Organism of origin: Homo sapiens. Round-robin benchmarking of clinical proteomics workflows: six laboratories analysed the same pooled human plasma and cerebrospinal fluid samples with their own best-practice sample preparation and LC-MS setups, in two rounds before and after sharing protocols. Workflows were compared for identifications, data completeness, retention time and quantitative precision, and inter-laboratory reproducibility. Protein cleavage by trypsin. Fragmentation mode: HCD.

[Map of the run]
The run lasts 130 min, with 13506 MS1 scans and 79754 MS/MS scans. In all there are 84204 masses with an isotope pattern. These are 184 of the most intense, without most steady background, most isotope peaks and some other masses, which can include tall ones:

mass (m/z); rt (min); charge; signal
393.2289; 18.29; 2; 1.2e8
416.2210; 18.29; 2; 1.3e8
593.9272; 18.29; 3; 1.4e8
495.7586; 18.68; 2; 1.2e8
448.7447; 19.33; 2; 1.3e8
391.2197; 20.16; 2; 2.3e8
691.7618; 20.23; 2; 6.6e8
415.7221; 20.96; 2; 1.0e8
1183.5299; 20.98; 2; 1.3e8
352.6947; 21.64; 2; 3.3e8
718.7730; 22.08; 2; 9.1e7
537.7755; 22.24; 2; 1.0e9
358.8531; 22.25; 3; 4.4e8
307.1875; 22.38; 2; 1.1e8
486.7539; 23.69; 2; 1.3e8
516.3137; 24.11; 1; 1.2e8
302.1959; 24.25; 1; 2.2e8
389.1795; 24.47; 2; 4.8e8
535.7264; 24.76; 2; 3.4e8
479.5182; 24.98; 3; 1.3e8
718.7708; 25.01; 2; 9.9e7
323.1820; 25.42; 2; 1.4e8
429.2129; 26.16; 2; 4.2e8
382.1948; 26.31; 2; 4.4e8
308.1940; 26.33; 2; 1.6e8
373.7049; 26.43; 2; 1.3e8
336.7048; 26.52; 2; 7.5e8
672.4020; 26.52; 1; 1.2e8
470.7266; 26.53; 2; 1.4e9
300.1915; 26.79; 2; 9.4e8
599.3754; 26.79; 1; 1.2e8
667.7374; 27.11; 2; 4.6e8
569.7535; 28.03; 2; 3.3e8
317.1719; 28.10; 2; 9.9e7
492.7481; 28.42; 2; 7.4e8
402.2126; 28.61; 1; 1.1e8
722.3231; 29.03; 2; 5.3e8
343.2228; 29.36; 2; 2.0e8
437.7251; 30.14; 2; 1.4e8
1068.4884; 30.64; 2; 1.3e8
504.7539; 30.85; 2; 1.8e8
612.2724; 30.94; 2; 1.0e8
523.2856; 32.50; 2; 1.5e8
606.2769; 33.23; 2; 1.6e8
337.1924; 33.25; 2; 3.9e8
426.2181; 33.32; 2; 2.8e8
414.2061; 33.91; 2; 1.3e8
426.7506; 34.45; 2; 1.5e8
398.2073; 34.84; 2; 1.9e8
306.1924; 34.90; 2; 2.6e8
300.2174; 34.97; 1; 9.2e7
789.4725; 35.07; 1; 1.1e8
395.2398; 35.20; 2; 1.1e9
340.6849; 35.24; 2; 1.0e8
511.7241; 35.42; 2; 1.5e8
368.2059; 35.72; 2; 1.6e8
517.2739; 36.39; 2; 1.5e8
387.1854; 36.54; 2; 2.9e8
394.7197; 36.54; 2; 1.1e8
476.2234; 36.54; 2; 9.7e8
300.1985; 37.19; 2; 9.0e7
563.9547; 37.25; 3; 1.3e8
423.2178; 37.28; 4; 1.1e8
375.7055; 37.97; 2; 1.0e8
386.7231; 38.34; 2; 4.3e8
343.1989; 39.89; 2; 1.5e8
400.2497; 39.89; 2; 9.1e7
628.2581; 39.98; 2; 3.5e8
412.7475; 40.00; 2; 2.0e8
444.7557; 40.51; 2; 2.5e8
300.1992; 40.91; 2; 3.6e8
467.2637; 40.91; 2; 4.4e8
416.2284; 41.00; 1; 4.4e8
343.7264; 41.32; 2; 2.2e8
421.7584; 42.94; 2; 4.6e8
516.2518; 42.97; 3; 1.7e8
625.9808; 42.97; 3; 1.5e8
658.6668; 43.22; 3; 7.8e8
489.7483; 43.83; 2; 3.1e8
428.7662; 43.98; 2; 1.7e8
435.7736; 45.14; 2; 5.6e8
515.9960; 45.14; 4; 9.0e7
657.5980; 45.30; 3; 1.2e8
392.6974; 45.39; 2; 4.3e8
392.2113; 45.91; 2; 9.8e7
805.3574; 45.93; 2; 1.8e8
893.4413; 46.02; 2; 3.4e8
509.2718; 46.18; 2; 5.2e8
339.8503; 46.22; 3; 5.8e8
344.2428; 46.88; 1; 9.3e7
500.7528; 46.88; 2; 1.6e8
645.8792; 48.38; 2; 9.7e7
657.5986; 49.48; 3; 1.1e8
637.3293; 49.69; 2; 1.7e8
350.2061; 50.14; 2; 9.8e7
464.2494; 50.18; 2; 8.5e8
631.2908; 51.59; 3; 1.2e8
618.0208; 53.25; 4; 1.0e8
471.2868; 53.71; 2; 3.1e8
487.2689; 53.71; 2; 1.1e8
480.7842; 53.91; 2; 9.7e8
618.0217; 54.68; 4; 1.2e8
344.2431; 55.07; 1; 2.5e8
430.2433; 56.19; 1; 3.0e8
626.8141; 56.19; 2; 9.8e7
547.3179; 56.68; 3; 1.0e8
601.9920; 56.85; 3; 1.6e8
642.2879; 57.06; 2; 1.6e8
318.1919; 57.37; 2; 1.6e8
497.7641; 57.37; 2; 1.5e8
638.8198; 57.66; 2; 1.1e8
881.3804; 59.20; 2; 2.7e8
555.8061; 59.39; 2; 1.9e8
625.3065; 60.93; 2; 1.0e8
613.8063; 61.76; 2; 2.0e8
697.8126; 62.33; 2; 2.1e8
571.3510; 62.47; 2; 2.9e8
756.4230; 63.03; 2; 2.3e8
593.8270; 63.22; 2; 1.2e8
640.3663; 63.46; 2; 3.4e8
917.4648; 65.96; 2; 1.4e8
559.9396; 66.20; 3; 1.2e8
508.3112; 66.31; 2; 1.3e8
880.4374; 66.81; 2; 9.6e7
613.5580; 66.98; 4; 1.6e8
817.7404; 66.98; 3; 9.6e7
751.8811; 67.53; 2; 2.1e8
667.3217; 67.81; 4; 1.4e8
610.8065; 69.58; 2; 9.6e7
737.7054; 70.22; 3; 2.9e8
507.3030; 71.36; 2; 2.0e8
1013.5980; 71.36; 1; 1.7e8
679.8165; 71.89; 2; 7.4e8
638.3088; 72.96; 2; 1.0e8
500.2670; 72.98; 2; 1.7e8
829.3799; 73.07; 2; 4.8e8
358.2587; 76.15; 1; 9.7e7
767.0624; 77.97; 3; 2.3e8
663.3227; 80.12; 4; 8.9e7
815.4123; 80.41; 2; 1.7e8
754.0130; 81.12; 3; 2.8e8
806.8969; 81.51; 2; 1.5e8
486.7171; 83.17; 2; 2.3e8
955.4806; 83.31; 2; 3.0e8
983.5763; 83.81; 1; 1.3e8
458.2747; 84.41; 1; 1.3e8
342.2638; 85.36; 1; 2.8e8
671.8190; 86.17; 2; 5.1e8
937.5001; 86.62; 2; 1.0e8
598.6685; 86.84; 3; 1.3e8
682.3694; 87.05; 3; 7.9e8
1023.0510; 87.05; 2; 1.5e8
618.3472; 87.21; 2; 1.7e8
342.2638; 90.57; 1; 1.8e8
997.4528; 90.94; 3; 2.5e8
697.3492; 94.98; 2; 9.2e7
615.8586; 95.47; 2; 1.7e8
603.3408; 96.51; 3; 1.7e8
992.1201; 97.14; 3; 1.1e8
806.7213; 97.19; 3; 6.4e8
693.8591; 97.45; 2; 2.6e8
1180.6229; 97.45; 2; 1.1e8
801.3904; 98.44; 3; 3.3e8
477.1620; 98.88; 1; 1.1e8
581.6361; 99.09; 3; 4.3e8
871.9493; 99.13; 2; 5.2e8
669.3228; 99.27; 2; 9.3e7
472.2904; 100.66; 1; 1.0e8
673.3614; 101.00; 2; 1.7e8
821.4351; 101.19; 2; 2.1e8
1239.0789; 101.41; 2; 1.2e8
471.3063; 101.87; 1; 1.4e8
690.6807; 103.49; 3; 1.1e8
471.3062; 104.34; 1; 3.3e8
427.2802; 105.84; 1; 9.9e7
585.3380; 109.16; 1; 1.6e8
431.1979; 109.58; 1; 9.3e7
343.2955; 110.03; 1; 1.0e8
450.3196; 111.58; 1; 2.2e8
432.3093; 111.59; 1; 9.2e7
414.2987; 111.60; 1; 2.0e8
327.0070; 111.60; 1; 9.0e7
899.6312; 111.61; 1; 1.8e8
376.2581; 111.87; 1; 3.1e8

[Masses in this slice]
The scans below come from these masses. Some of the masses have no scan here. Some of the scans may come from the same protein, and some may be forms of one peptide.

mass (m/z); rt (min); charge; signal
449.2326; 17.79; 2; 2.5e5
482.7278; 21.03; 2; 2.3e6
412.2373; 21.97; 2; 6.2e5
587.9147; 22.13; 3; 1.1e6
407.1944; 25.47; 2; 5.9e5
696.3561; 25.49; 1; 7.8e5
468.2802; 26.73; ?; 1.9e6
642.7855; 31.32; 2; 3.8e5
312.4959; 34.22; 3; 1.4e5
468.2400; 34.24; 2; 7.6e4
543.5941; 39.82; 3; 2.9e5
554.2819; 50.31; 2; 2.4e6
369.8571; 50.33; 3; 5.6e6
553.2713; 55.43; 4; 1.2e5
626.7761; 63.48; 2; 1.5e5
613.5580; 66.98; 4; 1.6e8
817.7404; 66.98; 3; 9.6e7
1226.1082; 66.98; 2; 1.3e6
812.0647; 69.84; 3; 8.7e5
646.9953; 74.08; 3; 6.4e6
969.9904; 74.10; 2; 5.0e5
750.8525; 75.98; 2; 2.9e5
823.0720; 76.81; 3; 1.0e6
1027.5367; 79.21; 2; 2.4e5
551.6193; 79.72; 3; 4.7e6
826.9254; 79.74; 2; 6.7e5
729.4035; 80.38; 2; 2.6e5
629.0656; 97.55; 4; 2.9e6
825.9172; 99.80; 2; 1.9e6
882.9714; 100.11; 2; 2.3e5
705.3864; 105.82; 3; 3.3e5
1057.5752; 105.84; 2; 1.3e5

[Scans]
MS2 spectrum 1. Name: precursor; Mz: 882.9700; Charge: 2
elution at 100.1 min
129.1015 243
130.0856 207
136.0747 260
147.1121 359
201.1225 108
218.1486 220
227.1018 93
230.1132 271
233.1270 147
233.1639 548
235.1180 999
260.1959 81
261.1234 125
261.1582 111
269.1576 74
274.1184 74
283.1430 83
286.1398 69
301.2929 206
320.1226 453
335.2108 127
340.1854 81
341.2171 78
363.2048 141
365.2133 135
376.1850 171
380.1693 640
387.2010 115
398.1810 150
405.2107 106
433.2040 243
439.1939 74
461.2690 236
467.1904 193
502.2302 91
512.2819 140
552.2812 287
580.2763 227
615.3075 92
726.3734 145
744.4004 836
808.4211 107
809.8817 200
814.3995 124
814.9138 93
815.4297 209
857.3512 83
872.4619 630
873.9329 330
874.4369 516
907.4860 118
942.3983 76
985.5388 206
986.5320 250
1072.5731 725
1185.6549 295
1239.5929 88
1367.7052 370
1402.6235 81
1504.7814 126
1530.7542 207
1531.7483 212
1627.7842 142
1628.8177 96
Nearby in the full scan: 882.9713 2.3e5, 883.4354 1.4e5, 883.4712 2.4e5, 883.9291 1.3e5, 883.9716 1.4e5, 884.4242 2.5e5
Leading candidate: FIDGFISLGAPWGGSIK
Confidence in the match: high, 99%
Protein: Phosphatidylcholine-sterol acyltransferase (LCAT, P04180)
Marked peaks:
| m/z | ion |
|---|---|
| 744.4004 | y7 |
| 1072.5731 | y11 |
| 872.4619 | y9 |
| 233.1639 | a2 |
| 320.1226 | int(DGF) |
| 147.1121 | y1 |
| 1185.6549 | y12 |
| 552.2812 | a5 |
| 129.1015 | y1-H2O |
| 433.2040 | b4 |
| 461.2690 | y5 |
| 580.2763 | b5 |
| 815.4297 | y8 |
| 130.0856 | y1-NH3 |
| 985.5388 | y10 |
| 376.1850 | b3 |
| 398.1810 | int(PWGG) |
| 1504.7814 | y15 |
| 261.1582 | b2 |
| 405.2107 | a4 |
| 260.1959 | y2 |
| 286.1398 | int(IDG) |

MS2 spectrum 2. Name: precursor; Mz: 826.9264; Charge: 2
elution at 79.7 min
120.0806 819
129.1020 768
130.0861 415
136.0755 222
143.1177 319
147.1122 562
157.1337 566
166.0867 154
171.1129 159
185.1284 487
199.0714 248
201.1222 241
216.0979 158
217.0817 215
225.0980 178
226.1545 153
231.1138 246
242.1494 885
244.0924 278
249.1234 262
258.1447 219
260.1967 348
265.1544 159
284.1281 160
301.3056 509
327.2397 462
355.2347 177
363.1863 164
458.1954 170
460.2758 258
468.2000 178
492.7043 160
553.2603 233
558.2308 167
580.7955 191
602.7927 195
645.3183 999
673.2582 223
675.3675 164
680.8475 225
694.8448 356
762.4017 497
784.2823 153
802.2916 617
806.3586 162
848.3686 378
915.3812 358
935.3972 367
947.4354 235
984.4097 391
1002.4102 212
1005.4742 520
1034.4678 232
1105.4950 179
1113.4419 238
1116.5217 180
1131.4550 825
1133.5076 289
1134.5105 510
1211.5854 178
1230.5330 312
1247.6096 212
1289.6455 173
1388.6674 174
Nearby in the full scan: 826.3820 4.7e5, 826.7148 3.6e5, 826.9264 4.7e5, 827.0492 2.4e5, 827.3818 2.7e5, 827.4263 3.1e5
Leading candidate: ALGISPFHEHAEVVF
Confidence in the match: high, 99%
Protein: Transthyretin (TTR, P02766)
Marked peaks:
| m/z | ion |
|---|---|
| 645.3183 | b12²⁺ |
| 242.1494 | b3 |
| 120.0806 | imm. F |
| 157.1337 | a2 |
| 185.1284 | b2 |
| 327.2397 | a4 |
| 694.8448 | b13²⁺ |
| 258.1447 | int(GIS) |
| 580.7955 | b11²⁺ |
| 1211.5854 | y10 |
| 355.2347 | b4 |
| 265.1544 | y2 |
| 166.0867 | y1 |

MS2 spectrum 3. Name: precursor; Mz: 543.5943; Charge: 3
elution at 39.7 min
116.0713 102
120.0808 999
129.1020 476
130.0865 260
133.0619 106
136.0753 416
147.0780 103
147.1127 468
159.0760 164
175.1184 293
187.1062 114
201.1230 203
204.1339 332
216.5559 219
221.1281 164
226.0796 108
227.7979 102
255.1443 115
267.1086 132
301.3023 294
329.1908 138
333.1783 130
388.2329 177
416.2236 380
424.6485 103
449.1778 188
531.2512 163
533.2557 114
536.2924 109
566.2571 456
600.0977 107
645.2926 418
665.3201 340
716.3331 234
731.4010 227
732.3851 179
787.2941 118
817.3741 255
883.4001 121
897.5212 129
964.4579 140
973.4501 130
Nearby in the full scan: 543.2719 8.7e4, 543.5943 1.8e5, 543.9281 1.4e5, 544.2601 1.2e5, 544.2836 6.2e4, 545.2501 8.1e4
Leading candidate: EHAEVVFTANDSGPR
Confidence in the match: high, 99%
Protein: Transthyretin (TTR, P02766)
Marked peaks:
| m/z | ion |
|---|---|
| 120.0808 | imm. F |
| 566.2571 | b5 |
| 645.2926 | y6 |
| 416.2236 | y4 |
| 665.3201 | b6 |
| 175.1184 | y1 |
| 817.3741 | y8 |
| 716.3331 | y7 |
| 449.1778 | b4-H2O |
| 531.2512 | y5 |
| 964.4579 | y9 |
| 329.1908 | y3 |
| 267.1086 | b2 |
| 255.1443 | y2-NH3 |

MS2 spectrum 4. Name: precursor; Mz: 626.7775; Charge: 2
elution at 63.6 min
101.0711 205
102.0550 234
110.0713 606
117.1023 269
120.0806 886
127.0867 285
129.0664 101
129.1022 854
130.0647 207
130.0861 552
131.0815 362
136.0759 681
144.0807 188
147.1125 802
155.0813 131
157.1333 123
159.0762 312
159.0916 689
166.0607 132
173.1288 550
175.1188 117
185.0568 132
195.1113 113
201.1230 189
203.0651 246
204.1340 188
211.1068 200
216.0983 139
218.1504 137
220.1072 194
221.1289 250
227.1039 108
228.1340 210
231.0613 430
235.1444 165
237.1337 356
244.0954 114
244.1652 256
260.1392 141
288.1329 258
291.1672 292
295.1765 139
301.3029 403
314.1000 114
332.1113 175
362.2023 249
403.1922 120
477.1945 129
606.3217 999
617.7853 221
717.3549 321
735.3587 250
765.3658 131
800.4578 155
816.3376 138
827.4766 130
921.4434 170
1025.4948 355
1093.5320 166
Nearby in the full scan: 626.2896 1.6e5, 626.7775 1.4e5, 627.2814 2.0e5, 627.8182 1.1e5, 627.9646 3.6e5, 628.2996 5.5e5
Leading candidate: DDTWEPFASGK
Confidence in the match: high, 99%
Protein: Transthyretin (TTR, P02766)
Marked peaks:
| m/z | ion |
|---|---|
| 606.3217 | y6 |
| 120.0806 | imm. F |
| 129.1022 | y1-H2O |
| 147.1125 | y1 |
| 159.0916 | imm. W |
| 130.0861 | y1-NH3 |
| 231.0613 | b2 |
| 717.3549 | y7-H2O |
| 291.1672 | y3 |
| 735.3587 | y7 |
| 362.2023 | y4 |
| 203.0651 | a2 |
| 102.0550 | imm. E |
| 204.1340 | y2 |
| 332.1113 | b3 |
| 921.4434 | y8 |
| 216.0983 | int(ASG) |
| 314.1000 | b3-H2O |

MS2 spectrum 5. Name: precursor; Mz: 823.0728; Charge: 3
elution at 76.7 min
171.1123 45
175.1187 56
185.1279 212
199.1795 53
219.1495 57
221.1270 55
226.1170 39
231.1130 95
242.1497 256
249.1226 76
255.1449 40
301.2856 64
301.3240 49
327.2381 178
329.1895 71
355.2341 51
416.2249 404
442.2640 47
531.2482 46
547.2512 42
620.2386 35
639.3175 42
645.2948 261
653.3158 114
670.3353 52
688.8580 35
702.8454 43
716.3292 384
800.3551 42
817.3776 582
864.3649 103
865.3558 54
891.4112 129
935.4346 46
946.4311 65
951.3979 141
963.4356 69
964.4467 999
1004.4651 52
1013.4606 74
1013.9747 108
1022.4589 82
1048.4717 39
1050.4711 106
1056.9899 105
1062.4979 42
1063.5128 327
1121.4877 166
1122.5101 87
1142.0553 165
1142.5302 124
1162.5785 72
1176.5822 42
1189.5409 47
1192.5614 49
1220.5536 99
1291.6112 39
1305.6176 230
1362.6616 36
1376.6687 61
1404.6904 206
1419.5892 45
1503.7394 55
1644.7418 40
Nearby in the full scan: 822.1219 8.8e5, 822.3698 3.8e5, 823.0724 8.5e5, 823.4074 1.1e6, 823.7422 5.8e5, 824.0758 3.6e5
Leading candidate: ALGISPFHEH[Oxidation]AEVVFTANDSGPR
Confidence in the match: low, 45%
Other candidates: ALGISPFH[Oxidation]EHAEVVFTANDSGPR (very low, 25%)
Too few site-determining ions to place the modification firmly.
Protein: Transthyretin (TTR, P02766), if the peptide is right
Marked peaks for the leading candidate:
| m/z | ion |
|---|---|
| 964.4467 | y9 |
| 817.3776 | y8 |
| 416.2249 | y4 |
| 716.3292 | y7 |
| 1063.5128 | y10 |
| 645.2948 | y6 |
| 242.1497 | b3 |
| 1305.6176 | b12 |
| 185.1279 | b2 |
| 1404.6904 | b13 |
| 327.2381 | a4 |
| 1142.0553 | y21²⁺ |
| 891.4112 | y16²⁺ |
| 653.3158 | b12²⁺ |
| 1056.9899 | y19²⁺ |
| 231.1130 | int(FT-H2O) |
| 249.1226 | int(FT) |
| 1013.4606 | y18²⁺ |
| 1162.5785 | y11 |
| 329.1895 | y3 |
| 946.4311 | y9-H2O |
| 175.1187 | y1 |
| 221.1270 | int(FT-CO) |
| 1503.7394 | b14 |
| 1004.4651 | y18-H2O²⁺ |
| 355.2341 | b4 |
| 442.2640 | b5 |
| 531.2482 | y5 |
| 171.1123 | int(LG) |
| 702.8454 | b13²⁺ |
| 1176.5822 | b11 |
| 800.3551 | y8-NH3 |
| 1644.7418 | y15 |
| 255.1449 | y2-NH3 |
| 1291.6112 | y12 |
| 1048.4717 | y19-NH3²⁺ |
| 1362.6616 | y13 |

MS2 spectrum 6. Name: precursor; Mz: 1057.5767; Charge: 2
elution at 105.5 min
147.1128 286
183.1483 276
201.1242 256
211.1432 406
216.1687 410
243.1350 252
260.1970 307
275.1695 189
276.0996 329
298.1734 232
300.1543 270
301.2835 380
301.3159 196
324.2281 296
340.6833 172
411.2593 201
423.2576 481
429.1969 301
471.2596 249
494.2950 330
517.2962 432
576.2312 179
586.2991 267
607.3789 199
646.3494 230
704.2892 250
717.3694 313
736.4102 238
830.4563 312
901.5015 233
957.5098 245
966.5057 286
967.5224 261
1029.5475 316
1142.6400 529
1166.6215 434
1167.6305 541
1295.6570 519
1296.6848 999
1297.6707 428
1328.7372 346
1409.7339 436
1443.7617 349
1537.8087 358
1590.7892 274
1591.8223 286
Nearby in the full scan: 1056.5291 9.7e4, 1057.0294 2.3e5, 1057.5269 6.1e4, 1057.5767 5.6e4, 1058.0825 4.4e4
Leading candidate: SLPLLM[Oxidation]DSVIQALAELEQK
Confidence in the match: high, 99%
Protein: N-acetylmuramoyl-L-alanine amidase (PGLYRP2, Q96PD5)
Marked peaks:
| m/z | ion |
|---|---|
| 1142.6400 | y10 |
| 517.2962 | y4 |
| 1443.7617 | y13 |
| 1328.7372 | y12 |
| 1029.5475 | y9 |
| 717.3694 | y6 |
| 830.4563 | y7 |
| 324.2281 | int(LPL) |
| 147.1128 | y1 |
| 1590.7892 | y14 |
| 201.1242 | b2 |
| 471.2596 | int(PLLM[Oxidation]) |
| 957.5098 | y17²⁺ |
| 901.5015 | y8 |
| 298.1734 | b3 |
| 646.3494 | y5 |
| 411.2593 | b4 |
| 607.3789 | b6-CH4SO |
| 275.1695 | y2 |

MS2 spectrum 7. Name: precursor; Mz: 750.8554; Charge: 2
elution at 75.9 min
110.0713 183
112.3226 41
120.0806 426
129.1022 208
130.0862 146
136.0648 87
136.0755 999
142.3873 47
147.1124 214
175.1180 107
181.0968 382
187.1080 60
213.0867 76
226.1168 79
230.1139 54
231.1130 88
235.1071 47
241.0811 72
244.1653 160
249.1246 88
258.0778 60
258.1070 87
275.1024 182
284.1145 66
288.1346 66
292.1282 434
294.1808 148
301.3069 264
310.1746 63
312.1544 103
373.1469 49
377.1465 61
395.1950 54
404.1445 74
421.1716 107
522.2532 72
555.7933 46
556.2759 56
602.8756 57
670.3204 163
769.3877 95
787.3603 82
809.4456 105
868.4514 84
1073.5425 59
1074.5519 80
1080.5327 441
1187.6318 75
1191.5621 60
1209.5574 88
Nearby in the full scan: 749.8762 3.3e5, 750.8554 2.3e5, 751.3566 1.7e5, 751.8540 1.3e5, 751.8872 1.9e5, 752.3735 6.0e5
Leading candidate: YQEPDVVNFDFK
Confidence in the match: high, 99%
Protein: Contactin-associated protein-like 4 (CNTNAP4, Q9C0A0)
Marked peaks:
| m/z | ion |
|---|---|
| 136.0755 | imm. Y |
| 1080.5327 | y9 |
| 292.1282 | b2 |
| 120.0806 | imm. F |
| 147.1124 | y1 |
| 129.1022 | y1-H2O |
| 275.1024 | b2-NH3 |
| 670.3204 | y5 |
| 294.1808 | y2 |
| 130.0862 | y1-NH3 |
| 421.1716 | b3 |
| 312.1544 | int(PDV) |
| 769.3877 | y6 |
| 258.1070 | int(QE) |
| 868.4514 | y7 |
| 213.0867 | int(PD) |
| 404.1445 | b3-NH3 |
| 377.1465 | int(NFD) |
| 1191.5621 | y10-H2O |
| 556.2759 | y4 |
| 230.1139 | int(QE-CO) |

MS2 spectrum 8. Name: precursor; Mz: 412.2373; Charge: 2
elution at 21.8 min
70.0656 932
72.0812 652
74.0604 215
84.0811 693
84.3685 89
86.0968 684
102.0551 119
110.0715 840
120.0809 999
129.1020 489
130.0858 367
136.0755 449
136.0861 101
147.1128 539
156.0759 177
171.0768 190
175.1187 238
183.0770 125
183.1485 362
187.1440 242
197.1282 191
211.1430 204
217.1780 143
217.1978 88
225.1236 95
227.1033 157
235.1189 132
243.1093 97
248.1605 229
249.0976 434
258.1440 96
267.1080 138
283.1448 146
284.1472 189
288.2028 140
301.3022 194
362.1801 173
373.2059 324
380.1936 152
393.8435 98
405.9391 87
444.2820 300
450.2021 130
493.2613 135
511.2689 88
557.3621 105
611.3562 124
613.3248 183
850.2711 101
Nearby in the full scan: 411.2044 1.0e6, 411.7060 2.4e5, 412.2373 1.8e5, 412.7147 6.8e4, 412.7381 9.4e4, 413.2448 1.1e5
Leading candidate: EHLPVTK
Confidence in the match: fairly high, 85%
Protein: Contactin-associated protein-like 4 (CNTNAP4, Q9C0A0)
Marked peaks:
| m/z | ion |
|---|---|
| 70.0656 | imm. P |
| 110.0715 | imm. H |
| 84.0811 | imm. K-NH3 |
| 86.0968 | imm. L/I |
| 72.0812 | imm. V |
| 147.1128 | y1 |
| 129.1020 | y1-H2O |
| 249.0976 | b2-H2O |
| 130.0858 | y1-NH3 |
| 183.1485 | int(LP-CO) |
| 444.2820 | y4 |
| 248.1605 | y2 |
| 74.0604 | imm. T |
| 211.1430 | int(LP) |
| 197.1282 | int(PV) |
| 362.1801 | b3-H2O |
| 380.1936 | b3 |
| 267.1080 | b2 |
| 102.0551 | a1 |
| 557.3621 | y5 |

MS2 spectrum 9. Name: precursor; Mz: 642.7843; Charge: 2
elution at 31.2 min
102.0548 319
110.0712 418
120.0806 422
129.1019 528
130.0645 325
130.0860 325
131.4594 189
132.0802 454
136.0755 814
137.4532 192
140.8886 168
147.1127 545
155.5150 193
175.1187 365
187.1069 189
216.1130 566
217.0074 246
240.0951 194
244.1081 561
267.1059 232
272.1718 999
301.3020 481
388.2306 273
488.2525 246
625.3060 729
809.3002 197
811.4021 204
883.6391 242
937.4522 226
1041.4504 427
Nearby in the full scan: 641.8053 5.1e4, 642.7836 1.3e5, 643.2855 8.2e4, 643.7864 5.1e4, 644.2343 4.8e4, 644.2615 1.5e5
Leading candidate: GWDDSVHSEPR
Confidence in the match: high, 99%
Protein: Multiple epidermal growth factor-like domains protein 8 (MEGF8, Q7Z7M0)
Marked peaks:
| m/z | ion |
|---|---|
| 272.1718 | y2 |
| 625.3060 | y5 |
| 216.1130 | a2 |
| 244.1081 | b2 |
| 1041.4504 | y9 |
| 110.0712 | imm. H |
| 175.1187 | y1 |
| 102.0548 | imm. E |
| 488.2525 | y4 |
| 811.4021 | y7 |
| 187.1069 | int(SV) |

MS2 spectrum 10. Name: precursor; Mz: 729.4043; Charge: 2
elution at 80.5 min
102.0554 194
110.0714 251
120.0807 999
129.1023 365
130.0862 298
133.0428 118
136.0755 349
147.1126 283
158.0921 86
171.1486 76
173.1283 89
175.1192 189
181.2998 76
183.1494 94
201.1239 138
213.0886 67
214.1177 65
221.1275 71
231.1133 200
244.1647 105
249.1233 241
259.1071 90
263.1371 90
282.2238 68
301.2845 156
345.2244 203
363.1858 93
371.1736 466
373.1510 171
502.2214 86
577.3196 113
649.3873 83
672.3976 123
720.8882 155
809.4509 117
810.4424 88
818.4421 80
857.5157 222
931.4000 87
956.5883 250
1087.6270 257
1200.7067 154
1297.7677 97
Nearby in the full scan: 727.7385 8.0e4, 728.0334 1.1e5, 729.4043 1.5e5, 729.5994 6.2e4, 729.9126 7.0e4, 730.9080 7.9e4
Leading candidate: C[Carbamidomethyl]PLMVK[Carbamidomethyl]VLDAVR
Confidence in the match: medium, 75%
Protein: Transthyretin (TTR, P02766), if the peptide is right
Marked peaks:
| m/z | ion |
|---|---|
| 371.1736 | b3 |
| 1087.6270 | y9 |
| 956.5883 | y8 |
| 857.5157 | y7 |
| 345.2244 | y3 |
| 175.1192 | y1 |
| 720.8882 | parent-NH3²⁺ |
| 1200.7067 | y10 |
| 672.3976 | y6 |
| 133.0428 | a1 |
| 1297.7677 | y11 |
| 158.0921 | y1-NH3 |
| 502.2214 | b4 |
| 649.3873 | y11²⁺ |

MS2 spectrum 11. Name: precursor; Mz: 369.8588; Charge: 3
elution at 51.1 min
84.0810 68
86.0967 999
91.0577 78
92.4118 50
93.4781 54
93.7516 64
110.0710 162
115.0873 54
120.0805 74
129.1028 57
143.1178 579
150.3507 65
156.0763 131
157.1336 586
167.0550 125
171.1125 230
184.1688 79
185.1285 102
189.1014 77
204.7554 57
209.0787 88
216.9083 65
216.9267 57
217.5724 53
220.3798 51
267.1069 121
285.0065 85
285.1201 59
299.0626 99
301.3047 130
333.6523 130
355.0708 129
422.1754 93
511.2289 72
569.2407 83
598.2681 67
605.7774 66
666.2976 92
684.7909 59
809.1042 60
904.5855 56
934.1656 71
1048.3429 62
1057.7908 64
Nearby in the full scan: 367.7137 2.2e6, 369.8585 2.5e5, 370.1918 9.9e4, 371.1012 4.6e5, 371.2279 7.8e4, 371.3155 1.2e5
Leading candidate: ALGISPFHEH
Confidence in the match: high, 99%
Protein: Transthyretin (TTR, P02766)
Marked peaks:
| m/z | ion |
|---|---|
| 86.0967 | imm. L/I |
| 157.1336 | a2 |
| 143.1178 | int(LG-CO) |
| 171.1125 | int(LG) |
| 110.0710 | imm. H |
| 156.0763 | y1 |
| 333.6523 | y5²⁺ |
| 267.1069 | y2-H2O |
| 185.1285 | b2 |
| 422.1754 | y3 |
| 666.2976 | y5 |
| 569.2407 | y4 |
| 120.0805 | imm. F |
| 511.2289 | int(PFHE) |
| 285.1201 | y2 |

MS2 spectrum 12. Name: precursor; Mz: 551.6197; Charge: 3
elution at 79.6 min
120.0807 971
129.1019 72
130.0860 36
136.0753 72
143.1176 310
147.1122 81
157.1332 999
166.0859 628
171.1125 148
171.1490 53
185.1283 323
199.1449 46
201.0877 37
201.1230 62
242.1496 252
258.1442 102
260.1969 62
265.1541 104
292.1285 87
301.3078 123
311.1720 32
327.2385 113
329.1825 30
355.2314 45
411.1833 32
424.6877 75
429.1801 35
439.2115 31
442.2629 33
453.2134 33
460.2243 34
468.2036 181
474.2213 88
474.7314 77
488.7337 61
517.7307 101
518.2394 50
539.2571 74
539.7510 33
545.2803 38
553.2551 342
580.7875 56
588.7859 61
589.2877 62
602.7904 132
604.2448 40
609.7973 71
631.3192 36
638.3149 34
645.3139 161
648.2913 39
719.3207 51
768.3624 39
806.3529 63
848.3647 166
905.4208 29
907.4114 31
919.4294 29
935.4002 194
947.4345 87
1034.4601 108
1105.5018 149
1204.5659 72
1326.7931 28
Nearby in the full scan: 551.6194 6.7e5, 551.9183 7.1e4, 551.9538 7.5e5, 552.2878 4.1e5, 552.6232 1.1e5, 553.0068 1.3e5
Same neutral mass as scan 2, at another charge and at about the same time. Shared peaks include scan 2's b2, b3, b4, b11²⁺, b12²⁺, y1 and y2.
Leading candidate: ALGISPFHEHAEVVF
Confidence in the match: high, 99%
Protein: Transthyretin (TTR, P02766)
Marked peaks:
| m/z | ion |
|---|---|
| 157.1332 | a2 |
| 120.0807 | imm. F |
| 166.0859 | y1 |
| 185.1283 | b2 |
| 143.1176 | int(LG-CO) |
| 242.1496 | b3 |
| 645.3139 | b12²⁺ |
| 171.1125 | int(LG) |
| 327.2385 | a4 |
| 265.1541 | y2 |
| 258.1442 | int(GIS) |
| 201.1230 | int(IS) |
| 580.7875 | b11²⁺ |
| 171.1490 | int(VV-CO) |
| 719.3207 | int(PFHEHA) |
| 199.1449 | int(VV) |
| 355.2314 | b4 |
| 648.2913 | int(PFHEH) |
| 545.2803 | b10²⁺ |
| 201.0877 | int(AE) |
| 442.2629 | b5 |

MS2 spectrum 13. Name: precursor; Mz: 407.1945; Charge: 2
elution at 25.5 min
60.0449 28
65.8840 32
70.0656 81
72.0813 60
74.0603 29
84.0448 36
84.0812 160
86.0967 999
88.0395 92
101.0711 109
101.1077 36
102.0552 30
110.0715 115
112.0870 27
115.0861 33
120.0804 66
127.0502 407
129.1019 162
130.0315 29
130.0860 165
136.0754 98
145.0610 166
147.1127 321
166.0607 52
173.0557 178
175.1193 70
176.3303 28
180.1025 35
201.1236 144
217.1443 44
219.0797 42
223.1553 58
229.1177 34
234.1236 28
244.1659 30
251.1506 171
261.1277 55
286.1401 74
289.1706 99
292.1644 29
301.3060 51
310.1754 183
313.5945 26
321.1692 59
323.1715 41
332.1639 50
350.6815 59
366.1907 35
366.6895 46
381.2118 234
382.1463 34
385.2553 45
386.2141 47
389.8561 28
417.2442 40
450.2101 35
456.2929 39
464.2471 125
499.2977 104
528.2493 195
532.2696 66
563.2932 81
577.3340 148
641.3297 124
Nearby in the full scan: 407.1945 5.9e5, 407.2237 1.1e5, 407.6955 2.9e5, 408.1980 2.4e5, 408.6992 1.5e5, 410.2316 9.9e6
Leading candidate: GDLM[Oxidation]AYK
Confidence in the match: high, 99%
Protein: Multiple epidermal growth factor-like domains protein 8 (MEGF8, Q7Z7M0)
Marked peaks:
| m/z | ion |
|---|---|
| 86.0967 | imm. L/I |
| 147.1127 | y1 |
| 381.2118 | y3 |
| 528.2493 | y4 |
| 310.1754 | y2 |
| 173.0557 | b2 |
| 145.0610 | a2 |
| 130.0860 | y1-NH3 |
| 129.1019 | y1-H2O |
| 84.0812 | imm. K-NH3 |
| 577.3340 | y5-CH4SO |
| 201.1236 | int(DL-CO) |
| 464.2471 | y4-CH4SO |
| 641.3297 | y5 |
| 289.1706 | y5-CH4SO²⁺ |
| 136.0754 | imm. Y |
| 88.0395 | imm. D |
| 286.1401 | b3 |
| 321.1692 | y5²⁺ |
| 261.1277 | int(LM[Oxidation]) |
| 332.1639 | int(LM[Oxidation]A) |
| 219.0797 | int(M[Oxidation]A) |
| 101.1077 | imm. K |
| 229.1177 | int(DL) |
| 292.1644 | y2-H2O |

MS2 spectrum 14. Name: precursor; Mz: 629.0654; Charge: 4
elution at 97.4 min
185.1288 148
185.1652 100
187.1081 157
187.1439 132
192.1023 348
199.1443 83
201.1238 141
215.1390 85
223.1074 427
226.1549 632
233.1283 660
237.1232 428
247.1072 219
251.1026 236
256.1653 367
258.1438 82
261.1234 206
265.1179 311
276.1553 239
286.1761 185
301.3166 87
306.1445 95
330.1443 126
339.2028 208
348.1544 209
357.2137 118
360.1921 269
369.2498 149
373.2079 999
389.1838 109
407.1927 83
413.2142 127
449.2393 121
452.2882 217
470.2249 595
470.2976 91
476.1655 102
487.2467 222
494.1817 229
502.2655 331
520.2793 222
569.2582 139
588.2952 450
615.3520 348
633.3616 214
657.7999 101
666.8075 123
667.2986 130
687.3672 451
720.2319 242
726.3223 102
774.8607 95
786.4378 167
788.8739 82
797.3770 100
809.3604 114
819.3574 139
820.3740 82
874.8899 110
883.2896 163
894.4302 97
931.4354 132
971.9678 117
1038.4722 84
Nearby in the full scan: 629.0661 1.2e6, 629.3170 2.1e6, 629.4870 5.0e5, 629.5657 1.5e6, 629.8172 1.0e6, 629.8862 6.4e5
Leading candidate: unassigned

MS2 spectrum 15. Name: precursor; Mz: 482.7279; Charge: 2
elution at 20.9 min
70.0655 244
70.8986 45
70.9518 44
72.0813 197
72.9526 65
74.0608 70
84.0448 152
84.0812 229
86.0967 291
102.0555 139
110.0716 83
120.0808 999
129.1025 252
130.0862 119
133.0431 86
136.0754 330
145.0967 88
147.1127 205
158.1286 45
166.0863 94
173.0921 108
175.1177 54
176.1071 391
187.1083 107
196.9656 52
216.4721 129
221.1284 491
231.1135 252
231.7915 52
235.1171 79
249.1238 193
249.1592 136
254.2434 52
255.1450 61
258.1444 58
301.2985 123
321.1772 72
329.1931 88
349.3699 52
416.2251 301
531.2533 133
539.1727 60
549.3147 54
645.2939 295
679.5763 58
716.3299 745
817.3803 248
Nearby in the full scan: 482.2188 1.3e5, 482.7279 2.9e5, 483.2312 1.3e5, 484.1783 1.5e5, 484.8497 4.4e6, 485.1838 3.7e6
Against scan 3, the neutral mass is about 664.32 Da lighter. Shared peaks include scan 3's y1, y3, y4, y5, y6, y7 and y8.
Leading candidate: FTANDSGPR
Confidence in the match: high, 99%
Protein: Transthyretin (TTR, P02766)
Marked peaks:
| m/z | ion |
|---|---|
| 120.0808 | imm. F |
| 716.3299 | y7 |
| 221.1284 | a2 |
| 416.2251 | y4 |
| 645.2939 | y6 |
| 231.1135 | b2-H2O |
| 817.3803 | y8 |
| 70.0655 | imm. P |
| 249.1238 | b2 |
| 531.2533 | y5 |
| 173.0921 | int(TA) |
| 145.0967 | int(TA-CO) |
| 329.1931 | y3 |
| 74.0608 | imm. T |
| 255.1450 | y2-NH3 |
| 175.1177 | y1 |

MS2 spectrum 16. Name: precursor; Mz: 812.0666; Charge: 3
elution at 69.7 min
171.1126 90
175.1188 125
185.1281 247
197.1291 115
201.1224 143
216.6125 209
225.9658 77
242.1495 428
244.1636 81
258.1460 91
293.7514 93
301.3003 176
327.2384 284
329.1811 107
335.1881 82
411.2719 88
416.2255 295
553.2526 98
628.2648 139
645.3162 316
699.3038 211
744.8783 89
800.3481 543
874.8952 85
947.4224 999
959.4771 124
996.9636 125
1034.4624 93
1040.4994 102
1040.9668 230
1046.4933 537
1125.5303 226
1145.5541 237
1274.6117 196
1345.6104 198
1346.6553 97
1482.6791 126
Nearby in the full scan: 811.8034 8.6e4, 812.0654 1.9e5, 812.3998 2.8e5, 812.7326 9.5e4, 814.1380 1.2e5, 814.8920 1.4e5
Relative to scan 2, the neutral mass is about 781.34 Da heavier. The peaks in common include scan 2's b2, b3 and b12²⁺. Moved by the same mass: scan 2's y1 to 947.4224 (y9 here), y2 to 1046.4933 (y10 here).
Leading candidate: ALGISPFHEHAEVVFTAN[Ammonia-loss]DSGPR
Confidence in the match: medium, 75%
Protein: Transthyretin (TTR, P02766), if the peptide is right
Marked peaks:
| m/z | ion |
|---|---|
| 947.4224 | y9 |
| 800.3481 | y8 |
| 1046.4933 | y10 |
| 242.1495 | b3 |
| 645.3162 | b12²⁺ |
| 416.2255 | y4 |
| 185.1281 | b2 |
| 1145.5541 | y11 |
| 1125.5303 | y21²⁺ |
| 699.3038 | y7 |
| 1274.6117 | y12 |
| 201.1224 | int(IS) |
| 628.2648 | y6 |
| 1482.6791 | y14 |
| 175.1188 | y1 |
| 996.9636 | y18²⁺ |
| 258.1460 | int(GIS) |
| 171.1126 | int(LG) |
| 874.8952 | y16²⁺ |

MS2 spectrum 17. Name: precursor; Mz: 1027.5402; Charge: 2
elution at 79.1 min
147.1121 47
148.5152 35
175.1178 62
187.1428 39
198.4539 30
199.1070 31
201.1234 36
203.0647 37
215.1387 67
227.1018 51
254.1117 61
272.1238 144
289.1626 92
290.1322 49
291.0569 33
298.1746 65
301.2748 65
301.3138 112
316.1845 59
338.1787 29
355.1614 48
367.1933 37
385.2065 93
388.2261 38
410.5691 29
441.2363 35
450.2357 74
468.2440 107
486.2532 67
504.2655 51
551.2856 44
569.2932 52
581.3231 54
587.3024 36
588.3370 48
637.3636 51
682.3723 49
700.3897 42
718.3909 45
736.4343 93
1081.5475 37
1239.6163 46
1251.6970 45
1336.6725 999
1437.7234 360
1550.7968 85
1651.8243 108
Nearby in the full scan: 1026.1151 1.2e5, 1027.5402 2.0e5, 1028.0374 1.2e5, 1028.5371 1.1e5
Leading candidate: STTITLTPSAETDVSLVYR
Confidence in the match: high, 99%
Protein: Multiple epidermal growth factor-like domains protein 8 (MEGF8, Q7Z7M0)
Marked peaks:
| m/z | ion |
|---|---|
| 1336.6725 | y12 |
| 1437.7234 | y13 |
| 272.1238 | b3-H2O |
| 1651.8243 | y15 |
| 385.2065 | b4-H2O |
| 736.4343 | y6 |
| 1550.7968 | y14 |
| 486.2532 | b5-H2O |
| 215.1387 | int(TI) |
| 298.1746 | int(TTI-H2O) |
| 175.1178 | y1 |
| 316.1845 | int(TTI) |
| 637.3636 | y5 |
| 504.2655 | b5 |
| 290.1322 | b3 |
| 1239.6163 | y11 |
| 718.3909 | b7 |
| 700.3897 | b7-H2O |
| 187.1428 | int(TI-CO) |
| 1081.5475 | y9 |
| 201.1234 | int(SL) |
| 199.1070 | int(TP) |
| 338.1787 | y2 |

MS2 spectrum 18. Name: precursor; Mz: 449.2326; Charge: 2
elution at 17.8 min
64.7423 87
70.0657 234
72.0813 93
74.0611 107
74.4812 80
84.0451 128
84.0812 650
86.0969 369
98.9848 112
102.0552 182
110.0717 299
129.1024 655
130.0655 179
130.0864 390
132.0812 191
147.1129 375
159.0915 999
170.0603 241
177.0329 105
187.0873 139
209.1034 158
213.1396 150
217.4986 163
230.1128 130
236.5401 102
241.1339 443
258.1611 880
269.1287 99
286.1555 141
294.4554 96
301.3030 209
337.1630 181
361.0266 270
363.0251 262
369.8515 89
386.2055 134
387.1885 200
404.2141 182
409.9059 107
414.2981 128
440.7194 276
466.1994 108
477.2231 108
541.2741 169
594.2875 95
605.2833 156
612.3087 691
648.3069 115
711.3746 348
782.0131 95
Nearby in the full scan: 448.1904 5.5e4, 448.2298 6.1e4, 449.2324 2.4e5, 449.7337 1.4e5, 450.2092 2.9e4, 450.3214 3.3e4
Leading candidate: WVAHQEK
Confidence in the match: high, 99%
Protein: Multiple epidermal growth factor-like domains protein 8 (MEGF8, Q7Z7M0)
Marked peaks:
| m/z | ion |
|---|---|
| 159.0915 | imm. W |
| 258.1611 | a2 |
| 612.3087 | y5 |
| 129.1024 | y1-H2O |
| 84.0812 | imm. K-NH3 |
| 130.0864 | y1-NH3 |
| 147.1129 | y1 |
| 711.3746 | y6 |
| 110.0717 | imm. H |
| 440.7194 | parent-NH3²⁺ |
| 387.1885 | y3-NH3 |
| 102.0552 | imm. E |
| 404.2141 | y3 |
| 337.1630 | int(AHQ) |
| 541.2741 | y4 |
| 209.1034 | int(AH) |
| 605.2833 | b5-NH3 |
| 286.1555 | b2 |
| 386.2055 | y3-H2O |
| 84.0451 | imm. E-H2O |
| 72.0813 | imm. V |

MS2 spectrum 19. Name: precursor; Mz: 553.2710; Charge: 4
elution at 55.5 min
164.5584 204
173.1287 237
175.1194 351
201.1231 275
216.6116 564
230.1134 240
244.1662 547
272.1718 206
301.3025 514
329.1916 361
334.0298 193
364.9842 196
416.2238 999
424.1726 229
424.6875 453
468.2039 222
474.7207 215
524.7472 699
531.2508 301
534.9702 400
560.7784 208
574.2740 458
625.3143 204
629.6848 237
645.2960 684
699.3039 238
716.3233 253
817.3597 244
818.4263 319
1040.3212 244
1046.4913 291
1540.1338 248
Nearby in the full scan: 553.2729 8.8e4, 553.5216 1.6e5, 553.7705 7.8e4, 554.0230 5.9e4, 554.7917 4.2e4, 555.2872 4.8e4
Compared with scan 3, this peptide measures about 581.29 Da heavier. The peaks in common include that scan's y1, y3, y4, y5, y6 and y7.
Leading candidate: ISPFHEHAEVVFTANDSGPR
Confidence in the match: high, 99%
Protein: Transthyretin (TTR, P02766)
Marked peaks:
| m/z | ion |
|---|---|
| 416.2238 | y4 |
| 524.7472 | b9²⁺ |
| 645.2960 | y6 |
| 574.2740 | b10²⁺ |
| 329.1916 | y3 |
| 175.1194 | y1 |
| 531.2508 | y5 |
| 1046.4913 | y10-NH3 |
| 201.1231 | b2 |
| 716.3233 | y7 |
| 699.3039 | y7-NH3 |
| 173.1287 | a2 |
| 272.1718 | y2 |

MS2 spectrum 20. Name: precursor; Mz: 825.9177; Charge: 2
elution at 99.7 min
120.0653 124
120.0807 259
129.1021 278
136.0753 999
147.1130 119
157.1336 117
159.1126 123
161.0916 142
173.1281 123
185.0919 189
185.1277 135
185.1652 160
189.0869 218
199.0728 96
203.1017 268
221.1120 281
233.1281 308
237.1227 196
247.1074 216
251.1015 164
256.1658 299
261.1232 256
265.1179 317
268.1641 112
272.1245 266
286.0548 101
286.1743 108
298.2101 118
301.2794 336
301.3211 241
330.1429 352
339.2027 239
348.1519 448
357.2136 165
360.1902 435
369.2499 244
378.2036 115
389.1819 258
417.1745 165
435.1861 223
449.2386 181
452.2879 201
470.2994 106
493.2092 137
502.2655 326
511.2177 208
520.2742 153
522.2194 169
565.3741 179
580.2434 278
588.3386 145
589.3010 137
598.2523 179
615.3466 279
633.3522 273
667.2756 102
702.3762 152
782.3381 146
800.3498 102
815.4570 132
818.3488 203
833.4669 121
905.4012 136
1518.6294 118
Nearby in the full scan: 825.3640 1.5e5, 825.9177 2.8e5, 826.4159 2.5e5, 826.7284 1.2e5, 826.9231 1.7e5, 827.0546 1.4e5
Leading candidate: YTIAALLSPYSYSTT
Confidence in the match: high, 99%
Protein: Transthyretin (TTR, P02766)
Marked peaks:
| m/z | ion |
|---|---|
| 136.0753 | imm. Y |
| 348.1519 | int(SPY) |
| 360.1902 | b3-H2O |
| 330.1429 | int(SPY-H2O) |
| 502.2655 | b5-H2O |
| 265.1179 | b2 |
| 256.1658 | int(IAA) |
| 221.1120 | y2 |
| 615.3466 | b6-H2O |
| 633.3522 | b6 |
| 203.1017 | y2-H2O |
| 369.2499 | int(IAAL) |
| 435.1861 | int(SPYS) |
| 247.1074 | b2-H2O |
| 511.2177 | int(PYSY) |
| 818.3488 | y7 |
| 237.1227 | a2 |
| 449.2386 | b4 |
| 598.2523 | int(PYSYS) |
| 357.2136 | int(TIAA) |
| 520.2742 | b5 |
| 905.4012 | y8 |
| 815.4570 | b8-H2O |
| 120.0653 | y1 |
| 833.4669 | b8 |
| 298.2101 | int(ALL) |
| 378.2036 | b3 |
| 268.1641 | int(TIA-H2O) |
| 286.1743 | int(TIA) |
| 800.3498 | y7-H2O |

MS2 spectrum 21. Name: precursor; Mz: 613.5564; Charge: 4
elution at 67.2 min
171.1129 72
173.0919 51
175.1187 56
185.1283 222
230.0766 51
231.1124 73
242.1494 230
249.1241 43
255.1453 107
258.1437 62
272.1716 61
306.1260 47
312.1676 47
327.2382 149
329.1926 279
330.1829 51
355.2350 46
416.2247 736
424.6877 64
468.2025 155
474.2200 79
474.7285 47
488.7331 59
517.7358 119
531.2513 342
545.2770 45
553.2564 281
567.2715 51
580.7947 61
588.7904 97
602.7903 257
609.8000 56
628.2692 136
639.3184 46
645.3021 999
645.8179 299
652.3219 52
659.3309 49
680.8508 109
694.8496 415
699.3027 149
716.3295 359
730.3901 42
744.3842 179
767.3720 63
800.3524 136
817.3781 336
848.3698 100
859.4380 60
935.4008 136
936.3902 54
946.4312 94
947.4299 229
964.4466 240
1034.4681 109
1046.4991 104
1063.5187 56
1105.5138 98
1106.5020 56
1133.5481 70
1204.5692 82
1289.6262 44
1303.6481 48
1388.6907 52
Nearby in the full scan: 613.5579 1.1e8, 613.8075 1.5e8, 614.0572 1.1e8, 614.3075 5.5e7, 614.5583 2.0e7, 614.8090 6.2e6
Compared with scan 19, this peptide measures about 241.14 Da heavier. Recurring here: scan 19's y1, y2, y3, y4, y5 and y7. Shifted by that mass, divided by the ion's charge: scan 19's b10²⁺ to 694.8496 (b13²⁺ here).
Leading candidate: ALGISPFHEHAEVVFTANDSGPR
Confidence in the match: high, 99%
Protein: Transthyretin (TTR, P02766)
Marked peaks:
| m/z | ion |
|---|---|
| 416.2247 | y4 |
| 694.8496 | b13²⁺ |
| 716.3295 | y7 |
| 531.2513 | y5 |
| 817.3781 | y8 |
| 329.1926 | y3 |
| 964.4466 | y9 |
| 242.1494 | b3 |
| 185.1283 | b2 |
| 744.3842 | b14²⁺ |
| 699.3027 | y7-NH3 |
| 327.2382 | a4 |
| 800.3524 | y8-NH3 |
| 628.2692 | y6-NH3 |
| 255.1453 | y2-NH3 |
| 946.4312 | y9-H2O |
| 231.1124 | int(FT-H2O) |
| 171.1129 | int(LG) |
| 258.1437 | int(GIS) |
| 272.1716 | y2 |
| 580.7947 | b11²⁺ |
| 859.4380 | b16-H2O²⁺ |
| 175.1187 | y1 |
| 1063.5187 | y10 |
| 1388.6907 | b13 |
| 230.0766 | int(ND) |
| 173.0919 | int(TA) |
| 312.1676 | y3-NH3 |
| 355.2350 | b4 |
| 545.2770 | b10²⁺ |
| 1289.6262 | b12 |
| 249.1241 | int(FT) |

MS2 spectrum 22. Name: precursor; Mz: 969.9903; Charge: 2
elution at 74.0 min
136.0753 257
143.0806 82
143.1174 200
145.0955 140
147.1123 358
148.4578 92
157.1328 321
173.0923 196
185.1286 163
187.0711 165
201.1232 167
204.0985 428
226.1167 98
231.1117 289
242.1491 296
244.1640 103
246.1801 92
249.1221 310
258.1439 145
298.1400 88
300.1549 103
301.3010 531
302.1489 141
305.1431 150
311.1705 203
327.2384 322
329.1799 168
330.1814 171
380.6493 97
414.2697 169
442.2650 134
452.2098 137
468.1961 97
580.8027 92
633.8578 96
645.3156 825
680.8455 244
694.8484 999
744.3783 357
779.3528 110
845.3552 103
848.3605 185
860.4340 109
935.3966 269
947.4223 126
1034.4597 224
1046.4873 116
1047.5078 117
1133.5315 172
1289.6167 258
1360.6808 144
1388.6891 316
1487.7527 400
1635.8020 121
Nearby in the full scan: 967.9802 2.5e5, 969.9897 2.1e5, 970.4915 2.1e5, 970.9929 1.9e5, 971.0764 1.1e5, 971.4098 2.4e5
Against scan 2, this peptide measures about 286.13 Da heavier. The peaks in common include scan 2's b2, b3, b11²⁺, b12²⁺ and b13²⁺. Moved by the same mass: that scan's y1 to 452.2098 (y4 here).
Leading candidate: ALGISPFHEHAEVVFTAN
Confidence in the match: high, 98%
Protein: Transthyretin (TTR, P02766)
Marked peaks:
| m/z | ion |
|---|---|
| 694.8484 | b13²⁺ |
| 645.3156 | b12²⁺ |
| 204.0985 | y2 |
| 1487.7527 | b14 |
| 744.3783 | b14²⁺ |
| 157.1328 | a2 |
| 1388.6891 | b13 |
| 249.1221 | int(FT) |
| 242.1491 | b3 |
| 231.1117 | int(FT-H2O) |
| 1289.6167 | b12 |
| 173.0923 | int(TA) |
| 414.2697 | a5 |
| 201.1232 | int(IS) |
| 187.0711 | y2-NH3 |
| 185.1286 | b2 |
| 305.1431 | y3 |
| 258.1439 | int(GIS) |
| 145.0955 | int(TA-CO) |
| 452.2098 | y4 |
| 442.2650 | b5 |
| 300.1549 | int(AEV) |
| 580.8027 | b11²⁺ |

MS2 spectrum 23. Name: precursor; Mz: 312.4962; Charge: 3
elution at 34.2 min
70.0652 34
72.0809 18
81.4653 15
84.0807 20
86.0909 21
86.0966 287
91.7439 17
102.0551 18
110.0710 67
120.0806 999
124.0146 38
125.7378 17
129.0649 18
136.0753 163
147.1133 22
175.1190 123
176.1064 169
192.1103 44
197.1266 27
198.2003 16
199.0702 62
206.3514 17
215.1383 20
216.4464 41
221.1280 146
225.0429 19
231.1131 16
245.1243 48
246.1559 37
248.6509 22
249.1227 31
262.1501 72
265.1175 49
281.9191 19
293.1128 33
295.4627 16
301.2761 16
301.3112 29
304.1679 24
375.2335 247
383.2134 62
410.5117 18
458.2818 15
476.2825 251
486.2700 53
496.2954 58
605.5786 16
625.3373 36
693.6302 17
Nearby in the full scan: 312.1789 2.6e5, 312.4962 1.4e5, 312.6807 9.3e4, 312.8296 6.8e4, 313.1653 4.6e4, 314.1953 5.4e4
Leading candidate: FYEIHAR
Confidence in the match: high, 98%
Protein: Isoform 2 of Protocadherin gamma-C5 (PCDHGC5, Q9Y5F6-2) (or a close relative)
Marked peaks:
| m/z | ion |
|---|---|
| 120.0806 | imm. F |
| 86.0966 | imm. L/I |
| 136.0753 | imm. Y |
| 175.1190 | y1 |
| 110.0710 | imm. H |
| 383.2134 | y3 |
| 496.2954 | y4 |
| 265.1175 | int(YE-CO) |
| 192.1103 | y3²⁺ |
| 246.1559 | y2 |
| 625.3373 | y5 |
| 293.1128 | int(YE) |
| 304.1679 | y5-H2O²⁺ |
| 248.6509 | y4²⁺ |
| 102.0551 | imm. E |

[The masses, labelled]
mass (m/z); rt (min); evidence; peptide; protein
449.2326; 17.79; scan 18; WVAHQEK; MEGF8
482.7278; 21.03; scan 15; FTANDSGPR; TTR
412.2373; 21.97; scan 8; EHLPVTK; CNTNAP4
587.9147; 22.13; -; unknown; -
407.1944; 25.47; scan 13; GDLM[Oxidation]AYK; MEGF8
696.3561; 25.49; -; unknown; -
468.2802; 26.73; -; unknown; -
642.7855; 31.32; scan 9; GWDDSVHSEPR; MEGF8
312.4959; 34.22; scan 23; FYEIHAR; PCDHGC5 (or a close relative)
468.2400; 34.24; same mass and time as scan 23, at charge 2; FYEIHAR; PCDHGC5 (or a close relative)
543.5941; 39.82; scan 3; EHAEVVFTANDSGPR; TTR
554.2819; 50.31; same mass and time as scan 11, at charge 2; ALGISPFHEH; TTR
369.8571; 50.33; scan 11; ALGISPFHEH; TTR
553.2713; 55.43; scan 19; ISPFHEHAEVVFTANDSGPR; TTR
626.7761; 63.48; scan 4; DDTWEPFASGK; TTR
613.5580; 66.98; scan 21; ALGISPFHEHAEVVFTANDSGPR; TTR
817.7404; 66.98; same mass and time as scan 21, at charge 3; ALGISPFHEHAEVVFTANDSGPR; TTR
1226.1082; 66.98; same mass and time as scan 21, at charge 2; ALGISPFHEHAEVVFTANDSGPR; TTR
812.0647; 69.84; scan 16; ALGISPFHEHAEVVFTAN[Ammonia-loss]DSGPR (uncertain); TTR, if the peptide is right
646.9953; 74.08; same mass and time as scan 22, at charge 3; ALGISPFHEHAEVVFTAN; TTR
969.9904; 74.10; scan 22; ALGISPFHEHAEVVFTAN; TTR
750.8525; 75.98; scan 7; YQEPDVVNFDFK; CNTNAP4
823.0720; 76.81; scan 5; ALGISPFHEH[Oxidation]AEVVFTANDSGPR (only a guess); TTR, if the peptide is right
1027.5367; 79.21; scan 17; STTITLTPSAETDVSLVYR; MEGF8
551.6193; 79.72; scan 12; ALGISPFHEHAEVVF; TTR
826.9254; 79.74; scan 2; ALGISPFHEHAEVVF; TTR
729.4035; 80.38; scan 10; C[Carbamidomethyl]PLMVK[Carbamidomethyl]VLDAVR (uncertain); TTR, if the peptide is right
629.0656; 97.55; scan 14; unknown; -
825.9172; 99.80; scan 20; YTIAALLSPYSYSTT; TTR
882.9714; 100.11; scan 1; FIDGFISLGAPWGGSIK; LCAT
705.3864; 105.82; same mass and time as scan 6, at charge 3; SLPLLM[Oxidation]DSVIQALAELEQK; PGLYRP2
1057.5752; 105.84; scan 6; SLPLLM[Oxidation]DSVIQALAELEQK; PGLYRP2

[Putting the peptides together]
- Scans 2, 3, 4, 11, 12, 15, 19, 20, 21 and 22: 9 peptides of Transthyretin (TTR, P02766). These scans cover residues 58-68, 101-123 and 125-139 of its 147 residues. Scans 5, 10 and 16 may belong here too.
- Scans 7 and 8: 2 peptides of Contactin-associated protein-like 4 (CNTNAP4, Q9C0A0). These scans cover residues 757-763 and 1085-1096 of its 1308 residues.
- Scans 9, 13, 17 and 18: 4 peptides of Multiple epidermal growth factor-like domains protein 8 (MEGF8, Q7Z7M0). These scans cover residues 538-544, 705-723, 772-778 and 992-1002 of its 2845 residues.